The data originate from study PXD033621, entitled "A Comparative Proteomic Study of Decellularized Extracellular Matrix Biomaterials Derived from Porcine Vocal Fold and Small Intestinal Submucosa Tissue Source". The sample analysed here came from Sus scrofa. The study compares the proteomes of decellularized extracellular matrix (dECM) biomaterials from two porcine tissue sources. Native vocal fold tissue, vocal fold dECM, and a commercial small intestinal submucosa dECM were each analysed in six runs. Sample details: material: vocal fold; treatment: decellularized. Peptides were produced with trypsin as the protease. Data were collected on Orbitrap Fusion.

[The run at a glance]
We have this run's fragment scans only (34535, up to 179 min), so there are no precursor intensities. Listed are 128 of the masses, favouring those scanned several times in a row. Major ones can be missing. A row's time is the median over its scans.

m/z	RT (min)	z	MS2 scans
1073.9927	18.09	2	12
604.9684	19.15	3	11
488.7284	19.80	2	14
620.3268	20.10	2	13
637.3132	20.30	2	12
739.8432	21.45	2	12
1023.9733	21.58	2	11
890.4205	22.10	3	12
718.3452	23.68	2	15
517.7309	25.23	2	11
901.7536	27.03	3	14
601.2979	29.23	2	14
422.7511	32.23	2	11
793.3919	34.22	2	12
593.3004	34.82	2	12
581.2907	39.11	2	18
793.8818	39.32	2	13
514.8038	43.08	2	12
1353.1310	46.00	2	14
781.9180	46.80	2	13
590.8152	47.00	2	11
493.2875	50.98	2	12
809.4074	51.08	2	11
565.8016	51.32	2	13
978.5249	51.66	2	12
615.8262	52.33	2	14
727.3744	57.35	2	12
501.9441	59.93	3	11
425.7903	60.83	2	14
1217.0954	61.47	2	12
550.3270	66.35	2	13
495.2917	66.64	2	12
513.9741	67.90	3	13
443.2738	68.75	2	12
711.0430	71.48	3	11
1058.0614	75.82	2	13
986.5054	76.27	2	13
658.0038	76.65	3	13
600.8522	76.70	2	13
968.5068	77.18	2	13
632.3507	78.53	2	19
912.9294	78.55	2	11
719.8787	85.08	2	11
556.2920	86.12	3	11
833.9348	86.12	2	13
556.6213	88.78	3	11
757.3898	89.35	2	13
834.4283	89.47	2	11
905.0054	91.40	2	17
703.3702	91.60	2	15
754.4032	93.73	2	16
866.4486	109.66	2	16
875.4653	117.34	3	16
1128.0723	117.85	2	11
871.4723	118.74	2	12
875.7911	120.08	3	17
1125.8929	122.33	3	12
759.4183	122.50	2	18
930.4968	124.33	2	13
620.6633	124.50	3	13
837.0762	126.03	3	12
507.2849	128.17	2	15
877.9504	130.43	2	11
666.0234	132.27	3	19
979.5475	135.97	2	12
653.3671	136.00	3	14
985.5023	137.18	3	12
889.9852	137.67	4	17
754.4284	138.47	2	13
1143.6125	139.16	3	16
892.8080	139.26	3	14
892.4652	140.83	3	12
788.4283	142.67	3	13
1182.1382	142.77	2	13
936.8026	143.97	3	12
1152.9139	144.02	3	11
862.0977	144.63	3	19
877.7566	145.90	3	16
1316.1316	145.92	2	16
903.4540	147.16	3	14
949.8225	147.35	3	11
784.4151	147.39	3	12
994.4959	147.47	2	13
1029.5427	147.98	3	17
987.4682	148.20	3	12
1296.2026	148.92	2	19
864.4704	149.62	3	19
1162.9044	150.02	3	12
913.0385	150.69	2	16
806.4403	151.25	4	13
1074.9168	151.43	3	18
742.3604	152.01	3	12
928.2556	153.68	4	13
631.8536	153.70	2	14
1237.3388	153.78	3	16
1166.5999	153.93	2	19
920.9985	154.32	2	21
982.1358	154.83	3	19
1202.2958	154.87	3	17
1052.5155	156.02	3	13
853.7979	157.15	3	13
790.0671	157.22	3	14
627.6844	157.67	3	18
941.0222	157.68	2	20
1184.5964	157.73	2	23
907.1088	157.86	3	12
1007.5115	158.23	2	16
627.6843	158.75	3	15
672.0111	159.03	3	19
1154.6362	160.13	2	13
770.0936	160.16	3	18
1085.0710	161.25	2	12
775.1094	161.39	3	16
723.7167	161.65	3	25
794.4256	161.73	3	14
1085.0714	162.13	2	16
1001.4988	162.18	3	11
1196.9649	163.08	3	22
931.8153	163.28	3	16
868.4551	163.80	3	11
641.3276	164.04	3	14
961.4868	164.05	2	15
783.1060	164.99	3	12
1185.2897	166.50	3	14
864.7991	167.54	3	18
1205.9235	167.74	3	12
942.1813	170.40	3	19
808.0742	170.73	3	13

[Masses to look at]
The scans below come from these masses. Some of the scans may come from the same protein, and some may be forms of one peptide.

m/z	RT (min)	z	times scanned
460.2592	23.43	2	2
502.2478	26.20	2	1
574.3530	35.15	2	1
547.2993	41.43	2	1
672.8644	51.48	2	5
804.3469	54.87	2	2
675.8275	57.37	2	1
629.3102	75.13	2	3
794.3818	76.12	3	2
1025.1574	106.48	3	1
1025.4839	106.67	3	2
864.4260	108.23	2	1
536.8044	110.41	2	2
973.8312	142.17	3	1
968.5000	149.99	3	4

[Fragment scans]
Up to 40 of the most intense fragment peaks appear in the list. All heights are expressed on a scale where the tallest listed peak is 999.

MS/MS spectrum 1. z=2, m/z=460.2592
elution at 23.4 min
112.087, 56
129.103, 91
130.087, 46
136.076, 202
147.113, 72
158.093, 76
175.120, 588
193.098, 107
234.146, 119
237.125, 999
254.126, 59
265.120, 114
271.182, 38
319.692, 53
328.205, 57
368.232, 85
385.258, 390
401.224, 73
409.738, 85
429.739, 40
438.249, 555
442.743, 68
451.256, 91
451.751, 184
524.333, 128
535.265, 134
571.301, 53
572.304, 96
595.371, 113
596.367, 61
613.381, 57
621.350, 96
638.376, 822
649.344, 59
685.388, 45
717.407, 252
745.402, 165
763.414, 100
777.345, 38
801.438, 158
Assignment: YTNRPLR, 35% or YTNPRLR, 30%
What each peak is for the first candidate: y1 = 175.120; y3 = 385.258; y4^2 = 271.182; y5^2 = 328.205; b2 = 265.120; b4 = 535.265; b6 = 745.402; y1-17 = 158.093; y3-17 = 368.232; y4-17 = 524.333; y5-17 = 638.376; y5-17^2 = 319.692; a2 = 237.125; a6 = 717.407; parent-18^2 = 451.256; parent-17^2 = 451.751; R-17 immonium = 112.087; Y immonium = 136.076

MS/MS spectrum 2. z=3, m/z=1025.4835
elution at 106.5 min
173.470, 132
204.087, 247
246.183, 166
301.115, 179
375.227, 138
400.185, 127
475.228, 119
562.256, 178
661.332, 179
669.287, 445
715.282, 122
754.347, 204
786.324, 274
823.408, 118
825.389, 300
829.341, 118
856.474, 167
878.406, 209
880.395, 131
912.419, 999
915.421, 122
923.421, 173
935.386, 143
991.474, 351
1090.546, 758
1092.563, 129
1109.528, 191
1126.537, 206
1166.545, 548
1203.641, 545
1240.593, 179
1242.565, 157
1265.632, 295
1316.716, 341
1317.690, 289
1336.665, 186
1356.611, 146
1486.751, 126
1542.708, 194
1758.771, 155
Assignment: KYPTDGSEIVLLTDGEDN[+0.9840]TISAC[+58.0055]FAEVK, 70%
What each peak is: y2 = 246.183; y3 = 375.227; y6 = 754.347; y7 = 825.389; y8 = 912.419; y10 = 1126.537; y12 = 1356.611; y15^2 = 829.341; y16 = 1758.771; b8 = 878.406; b9 = 991.474; b10 = 1090.546; b11 = 1203.641; b12 = 1316.716; y10-17 = 1109.528

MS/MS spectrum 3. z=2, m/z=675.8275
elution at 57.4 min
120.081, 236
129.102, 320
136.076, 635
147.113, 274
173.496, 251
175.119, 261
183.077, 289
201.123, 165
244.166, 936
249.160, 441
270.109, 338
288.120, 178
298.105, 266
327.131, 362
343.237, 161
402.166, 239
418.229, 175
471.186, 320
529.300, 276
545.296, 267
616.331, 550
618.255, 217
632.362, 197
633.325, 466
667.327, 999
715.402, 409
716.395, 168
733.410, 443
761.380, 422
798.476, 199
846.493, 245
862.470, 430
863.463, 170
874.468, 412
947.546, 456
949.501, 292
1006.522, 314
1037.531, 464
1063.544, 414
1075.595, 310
Assignment: [+27.9949]-TASGGSFVASDVPK, 85%
What each peak is: y1 = 147.113; y2 = 244.166; y3 = 343.237; y5 = 545.296; y6 = 616.331; y7 = 715.402; y8 = 862.470; y9 = 949.501; y10 = 1006.522; y11 = 1063.544; b3 = 288.120; b5 = 402.166; y1-18 = 129.102; b2-18 = 183.077; b3-18 = 270.109; b4-18 = 327.131; b6-18 = 471.186; b7-18 = 618.255; F immonium = 120.081

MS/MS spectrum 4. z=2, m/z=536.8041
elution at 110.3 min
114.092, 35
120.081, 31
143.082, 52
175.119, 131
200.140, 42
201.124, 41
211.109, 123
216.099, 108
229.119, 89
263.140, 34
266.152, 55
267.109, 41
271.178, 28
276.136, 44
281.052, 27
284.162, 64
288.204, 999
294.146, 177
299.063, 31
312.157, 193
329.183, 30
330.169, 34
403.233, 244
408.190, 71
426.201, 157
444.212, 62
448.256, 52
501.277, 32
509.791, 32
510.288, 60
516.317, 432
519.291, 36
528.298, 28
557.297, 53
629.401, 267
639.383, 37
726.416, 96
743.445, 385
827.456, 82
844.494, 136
Assignment: [+27.9949]-ISTNILDLR, 85%
What each peak is: y1 = 175.119; y2 = 288.204; y3 = 403.233; y4 = 516.317; y5 = 629.401; y6 = 743.445; y7 = 844.494; b2 = 229.119; b3 = 330.169; b4 = 444.212; b5 = 557.297; y2-17 = 271.178; y6-17 = 726.416; b2-18 = 211.109; b3-18 = 312.157; b4-18 = 426.201; a1 = 114.092; a2 = 201.124; parent-17^2 = 528.298; internal TN = 216.099; internal TNI = 329.183

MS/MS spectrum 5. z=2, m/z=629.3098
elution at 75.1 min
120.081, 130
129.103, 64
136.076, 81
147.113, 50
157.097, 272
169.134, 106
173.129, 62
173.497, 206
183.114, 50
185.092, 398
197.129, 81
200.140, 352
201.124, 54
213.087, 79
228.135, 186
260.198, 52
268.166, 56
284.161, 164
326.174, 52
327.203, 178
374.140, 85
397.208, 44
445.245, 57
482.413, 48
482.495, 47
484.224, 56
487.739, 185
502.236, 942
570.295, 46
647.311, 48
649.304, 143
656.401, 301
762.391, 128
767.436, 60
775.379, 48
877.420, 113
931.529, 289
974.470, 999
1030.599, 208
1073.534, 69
Assignment: SPVPDLFPPC[+58.0055]K, 99%
What each peak is: y1 = 147.113; y4 = 502.236; y5 = 649.304; y6 = 762.391; y7 = 877.420; y8 = 974.470; y8^2 = 487.739; y9 = 1073.534; b2 = 185.092; b3 = 284.161; y1-18 = 129.103; y4-18 = 484.224; a2 = 157.097; internal PV-28 = 169.134; internal PV = 197.129; internal PD = 213.087; internal PDL = 326.174; internal PDLFP = 570.295; F immonium = 120.081

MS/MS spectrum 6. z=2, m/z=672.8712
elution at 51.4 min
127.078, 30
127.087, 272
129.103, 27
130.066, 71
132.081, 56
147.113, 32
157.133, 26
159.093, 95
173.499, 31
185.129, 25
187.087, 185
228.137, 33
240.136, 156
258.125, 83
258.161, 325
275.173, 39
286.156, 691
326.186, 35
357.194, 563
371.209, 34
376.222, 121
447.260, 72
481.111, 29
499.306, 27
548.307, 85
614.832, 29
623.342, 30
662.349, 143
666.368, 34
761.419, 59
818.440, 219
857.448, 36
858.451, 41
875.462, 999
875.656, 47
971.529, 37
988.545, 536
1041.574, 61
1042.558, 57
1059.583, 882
Assignment: VWALGGVNTATQK, 99%
What each peak is: y1 = 147.113; y2 = 275.173; y3 = 376.222; y4 = 447.260; y5 = 548.307; y6 = 662.349; y7 = 761.419; y8 = 818.440; y9 = 875.462; y10 = 988.545; y11 = 1059.583; y12^2 = 623.342; b2 = 286.156; b3 = 357.194; y1-18 = 129.103; y9-18 = 857.448; y10-17 = 971.529; y11-18 = 1041.574; y11-17 = 1042.558; a2 = 258.161; internal AL-28 = 157.133; internal AL = 185.129; internal LGG = 228.137; internal WA = 258.125; internal WAL = 371.209; W immonium = 159.093

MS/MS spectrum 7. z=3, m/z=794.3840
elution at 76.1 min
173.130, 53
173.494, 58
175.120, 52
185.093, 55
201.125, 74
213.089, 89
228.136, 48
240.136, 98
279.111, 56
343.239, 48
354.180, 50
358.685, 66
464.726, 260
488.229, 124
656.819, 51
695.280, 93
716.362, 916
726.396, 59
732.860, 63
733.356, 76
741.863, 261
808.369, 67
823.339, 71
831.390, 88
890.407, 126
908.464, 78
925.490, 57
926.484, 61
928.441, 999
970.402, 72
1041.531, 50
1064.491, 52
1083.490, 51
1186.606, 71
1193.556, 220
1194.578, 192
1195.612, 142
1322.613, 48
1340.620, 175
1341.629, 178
Assignment: VTGLFQKEC[+58.0055]EFIPDPQQSEK, 90%
What each peak is: y6 = 716.362; y6^2 = 358.685; y7 = 831.390; y8 = 928.441; y8^2 = 464.726; y9 = 1041.531; b2 = 201.125; b10 = 1193.556; b11 = 1340.620; b3-18 = 240.136; b11-18 = 1322.613; a2 = 173.130; internal PD-28 = 185.093; internal PD = 213.089; internal PQQ = 354.180; b11 iso1 = 1341.629

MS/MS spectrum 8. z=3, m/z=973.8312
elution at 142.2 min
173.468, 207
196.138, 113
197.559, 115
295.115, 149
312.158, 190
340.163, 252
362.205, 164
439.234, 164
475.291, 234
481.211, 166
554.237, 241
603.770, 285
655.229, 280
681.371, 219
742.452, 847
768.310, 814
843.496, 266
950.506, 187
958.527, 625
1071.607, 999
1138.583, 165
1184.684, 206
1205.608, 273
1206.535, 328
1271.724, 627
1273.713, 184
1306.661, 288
Assignment: FM[+15.9949]C[+58.0055]AQLPNQVLESISIIDTPGILSGAK, 90%
What each peak is: y4 = 362.205; y5 = 475.291; y8 = 742.452; y9 = 843.496; y10 = 958.527; y11 = 1071.607; y12 = 1184.684; y13 = 1271.724; b2 = 295.115; b5 = 655.229; b6 = 768.310; b10 = 1206.535; internal PNQ = 340.163; internal PNQV = 439.234

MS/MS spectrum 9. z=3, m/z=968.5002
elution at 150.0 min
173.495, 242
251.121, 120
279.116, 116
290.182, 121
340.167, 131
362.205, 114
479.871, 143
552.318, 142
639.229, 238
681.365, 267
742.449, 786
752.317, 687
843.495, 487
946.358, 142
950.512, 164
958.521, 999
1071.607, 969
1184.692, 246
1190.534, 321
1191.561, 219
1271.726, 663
Compared with scan 8, this peptide measures about 15.99 Da lighter. The peaks in common include scan 8's y4, y8, y9, y10, y11, y12 and y13. Shifted by that mass: that scan's b2 to 279.116, b5 to 639.229, b6 to 752.317, b10 to 1190.534.
Assignment: FMC[+58.0055]AQLPNQVLESISIIDTPGILSGAK, 90%
What each peak is: y4 = 362.205; y8 = 742.449; y9 = 843.495; y10 = 958.521; y11 = 1071.607; y12 = 1184.692; y13 = 1271.726; b2 = 279.116; b5 = 639.229; b6 = 752.317; b10 = 1190.534; a2 = 251.121; internal PNQVL = 552.318

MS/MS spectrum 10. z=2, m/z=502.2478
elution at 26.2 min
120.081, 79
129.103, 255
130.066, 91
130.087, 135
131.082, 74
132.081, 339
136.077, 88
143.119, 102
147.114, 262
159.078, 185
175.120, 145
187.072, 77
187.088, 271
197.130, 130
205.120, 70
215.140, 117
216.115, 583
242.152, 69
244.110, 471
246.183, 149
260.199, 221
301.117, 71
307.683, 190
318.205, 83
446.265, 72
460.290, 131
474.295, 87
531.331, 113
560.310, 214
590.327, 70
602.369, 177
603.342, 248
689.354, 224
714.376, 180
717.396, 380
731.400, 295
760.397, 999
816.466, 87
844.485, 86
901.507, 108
Assignment: GWAENGEIK, 99%
What each peak is: y1 = 147.114; y2 = 260.199; y4 = 446.265; y5 = 560.310; y6 = 689.354; y7 = 760.397; b2 = 244.110; y1-18 = 129.103; y1-17 = 130.087; a2 = 216.115; internal ENG = 301.117
Probably mixed in: ADVDAATLAR (2+), giving y1 = 175.120; b2 = 187.072; y4 = 460.290; y5 = 531.331; y6 = 602.369; y7 = 717.396; y8 = 816.466

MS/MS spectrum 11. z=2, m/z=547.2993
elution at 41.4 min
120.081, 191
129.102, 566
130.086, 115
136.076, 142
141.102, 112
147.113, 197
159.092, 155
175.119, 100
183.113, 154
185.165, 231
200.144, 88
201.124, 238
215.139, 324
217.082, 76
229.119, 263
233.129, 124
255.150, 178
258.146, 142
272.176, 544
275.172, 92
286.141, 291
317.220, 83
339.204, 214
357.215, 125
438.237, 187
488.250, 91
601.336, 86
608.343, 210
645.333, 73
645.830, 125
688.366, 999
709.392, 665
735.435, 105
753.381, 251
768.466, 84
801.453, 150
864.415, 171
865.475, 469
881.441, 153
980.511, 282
Assignment: LDGVTGLYQK, 99%
What each peak is: y1 = 147.113; y2 = 275.172; y3 = 438.237; y5 = 608.343; y6 = 709.392; y8 = 865.475; y9 = 980.511; b2 = 229.119; b3 = 286.141; y1-18 = 129.102; y1-17 = 130.086; a2 = 201.124; a3 = 258.146; Y immonium = 136.076

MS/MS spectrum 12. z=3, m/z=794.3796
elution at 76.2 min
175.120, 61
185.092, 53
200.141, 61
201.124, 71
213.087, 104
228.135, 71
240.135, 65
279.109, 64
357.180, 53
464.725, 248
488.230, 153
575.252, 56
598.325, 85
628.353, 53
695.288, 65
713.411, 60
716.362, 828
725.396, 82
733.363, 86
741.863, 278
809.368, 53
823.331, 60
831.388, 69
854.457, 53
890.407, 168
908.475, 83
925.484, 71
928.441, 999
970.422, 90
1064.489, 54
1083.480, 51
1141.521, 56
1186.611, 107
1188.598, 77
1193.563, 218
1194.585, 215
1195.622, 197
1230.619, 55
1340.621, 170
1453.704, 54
Same precursor as scan 7 and at about the same time. Shared peaks include that scan's b2, b10, b11, y6, y7, y8 and y8^2.
Assignment: VTGLFQKEC[+58.0055]EFIPDPQQSEK, 90%
What each peak is: y6 = 716.362; y7 = 831.388; y8 = 928.441; y8^2 = 464.725; y10 = 1188.598; b2 = 201.124; b10 = 1193.563; b11 = 1340.621; b12 = 1453.704; b3-18 = 240.135; b6-18 = 628.353; internal PD-28 = 185.092; internal PD = 213.087

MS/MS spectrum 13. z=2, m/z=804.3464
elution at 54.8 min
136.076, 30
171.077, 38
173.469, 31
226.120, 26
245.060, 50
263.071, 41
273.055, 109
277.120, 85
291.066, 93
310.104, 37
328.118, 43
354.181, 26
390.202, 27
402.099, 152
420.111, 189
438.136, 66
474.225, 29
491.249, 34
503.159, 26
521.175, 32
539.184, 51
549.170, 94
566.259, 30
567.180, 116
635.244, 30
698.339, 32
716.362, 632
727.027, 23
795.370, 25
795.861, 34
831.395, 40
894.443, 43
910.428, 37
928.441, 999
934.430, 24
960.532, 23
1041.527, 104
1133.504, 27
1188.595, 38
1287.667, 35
Relative to scan 12, the neutral mass is about 773.44 Da lighter. The peaks in common include scan 12's y6, y7, y8 and y10. Moved by the same mass: that scan's b11 to 567.180 (b4 here).
Assignment: EC[+58.0055]EFIPDPQQSEK, 99%
What each peak is: y4 = 491.249; y6 = 716.362; y7 = 831.395; y8 = 928.441; y9 = 1041.527; y10 = 1188.595; b2 = 291.066; b3 = 420.111; b4 = 567.180; y4-17 = 474.225; y8-18 = 910.428; b2-18 = 273.055; b3-18 = 402.099; b4-18 = 549.170; a2 = 263.071; a4 = 539.184; internal PQ = 226.120; internal EF = 277.120; internal PQQ = 354.181; internal EFI = 390.202; internal C[+58.0055]EF = 438.136; internal PDPQQ = 566.259

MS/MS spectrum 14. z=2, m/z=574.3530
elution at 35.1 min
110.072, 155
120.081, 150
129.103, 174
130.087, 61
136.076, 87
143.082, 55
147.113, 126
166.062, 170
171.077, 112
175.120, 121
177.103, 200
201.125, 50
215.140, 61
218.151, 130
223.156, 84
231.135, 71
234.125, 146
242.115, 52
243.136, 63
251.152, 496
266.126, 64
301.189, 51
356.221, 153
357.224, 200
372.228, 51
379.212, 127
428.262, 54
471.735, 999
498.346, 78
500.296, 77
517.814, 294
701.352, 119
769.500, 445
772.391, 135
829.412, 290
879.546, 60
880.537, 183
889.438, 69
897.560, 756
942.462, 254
Assignment: IHQGTLPILR, 99%
What each peak is: y1 = 175.120; y4 = 498.346; y7 = 769.500; y8 = 897.560; y9^2 = 517.814; b2 = 251.152; b3 = 379.212; y8-18 = 879.546; y8-17 = 880.537; a2 = 223.156; H immonium = 110.072

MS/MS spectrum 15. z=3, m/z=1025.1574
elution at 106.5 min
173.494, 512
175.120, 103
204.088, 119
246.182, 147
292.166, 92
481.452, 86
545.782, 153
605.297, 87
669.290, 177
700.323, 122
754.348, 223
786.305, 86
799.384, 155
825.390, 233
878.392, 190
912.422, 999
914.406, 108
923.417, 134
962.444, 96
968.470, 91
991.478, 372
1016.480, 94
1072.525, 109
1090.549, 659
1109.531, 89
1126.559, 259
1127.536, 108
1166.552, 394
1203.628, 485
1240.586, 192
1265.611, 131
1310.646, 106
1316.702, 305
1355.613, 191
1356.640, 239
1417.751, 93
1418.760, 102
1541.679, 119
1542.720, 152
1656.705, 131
Assignment: KYPTDGSEIVLLTDGEDNTISAC[+58.0055]FAEVK, 99%
What each peak is: y2 = 246.182; y6 = 754.348; y7 = 825.390; y8 = 912.422; y10 = 1126.559; y11 = 1240.586; y12 = 1355.613; y14 = 1541.679; y15 = 1656.705; b2 = 292.166; b5 = 605.297; b8 = 878.392; b9 = 991.478; b10 = 1090.549; b10^2 = 545.782; b11 = 1203.628; b12 = 1316.702; b13 = 1417.751; y10-17 = 1109.531; b10-18 = 1072.525; b19-17^2 = 1016.480; b13 iso1 = 1418.760

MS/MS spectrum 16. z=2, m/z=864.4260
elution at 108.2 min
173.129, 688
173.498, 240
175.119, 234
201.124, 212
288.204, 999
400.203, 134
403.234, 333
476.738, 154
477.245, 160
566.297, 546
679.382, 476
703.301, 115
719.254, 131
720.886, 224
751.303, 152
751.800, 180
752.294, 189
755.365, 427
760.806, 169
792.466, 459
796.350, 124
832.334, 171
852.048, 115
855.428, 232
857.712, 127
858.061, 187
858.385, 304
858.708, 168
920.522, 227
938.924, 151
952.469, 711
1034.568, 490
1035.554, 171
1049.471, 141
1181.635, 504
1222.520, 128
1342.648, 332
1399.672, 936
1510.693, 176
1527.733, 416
Assignment: TVQGC[+58.0055]FNQLLYDIR, 99%
What each peak is: y1 = 175.119; y2 = 288.204; y3 = 403.234; y4 = 566.297; y5 = 679.382; y6 = 792.466; y7 = 920.522; y8 = 1034.568; y9 = 1181.635; y10 = 1342.648; y11 = 1399.672; y12 = 1527.733; b2 = 201.124; b9 = 1049.471; y12-17 = 1510.693; y12-18^2 = 755.365; a2 = 173.129; parent-18^2 = 855.428

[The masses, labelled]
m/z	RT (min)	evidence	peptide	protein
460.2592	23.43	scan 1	YTNRPLR (only a guess)	-
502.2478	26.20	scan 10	GWAENGEIK	a variant or close relative of CLCA1
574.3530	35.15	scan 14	IHQGTLPILR	CLCA1
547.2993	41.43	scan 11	LDGVTGLYQK	a variant or close relative of CLCA1
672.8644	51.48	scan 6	VWALGGVNTATQK	a variant or close relative of CLCA1
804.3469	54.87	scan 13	EC[+58.0055]EFIPDPQQSEK	CLCA1
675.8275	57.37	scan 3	[+27.9949]-TASGGSFVASDVPK	CLCA1
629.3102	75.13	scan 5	SPVPDLFPPC[+58.0055]K	a variant or close relative of CLCA1
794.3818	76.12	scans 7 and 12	VTGLFQKEC[+58.0055]EFIPDPQQSEK	CLCA1
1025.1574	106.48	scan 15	KYPTDGSEIVLLTDGEDNTISAC[+58.0055]FAEVK	a variant or close relative of CLCA1
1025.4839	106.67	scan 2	KYPTDGSEIVLLTDGEDN[+0.9840]TISAC[+58.0055]FAEVK (uncertain)	a variant or close relative of CLCA1, if the peptide is right
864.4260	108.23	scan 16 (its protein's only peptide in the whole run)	TVQGC[+58.0055]FNQLLYDIR	Tetraspanin-1 (A0A8D1JIX7) (rests on one peptide)
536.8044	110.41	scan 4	[+27.9949]-ISTNILDLR	CLCA1
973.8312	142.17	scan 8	FM[+15.9949]C[+58.0055]AQLPNQVLESISIIDTPGILSGAK	EHD2
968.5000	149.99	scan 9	FMC[+58.0055]AQLPNQVLESISIIDTPGILSGAK	EHD2

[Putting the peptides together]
- Scans 3, 4, 5, 6, 7, 10, 11, 12, 13, 14 and 15: 10 peptides of Calcium-activated chloride channel regulator 1 (CLCA1, Q9TUB5) or of its close relatives. Scan 2 may belong here too.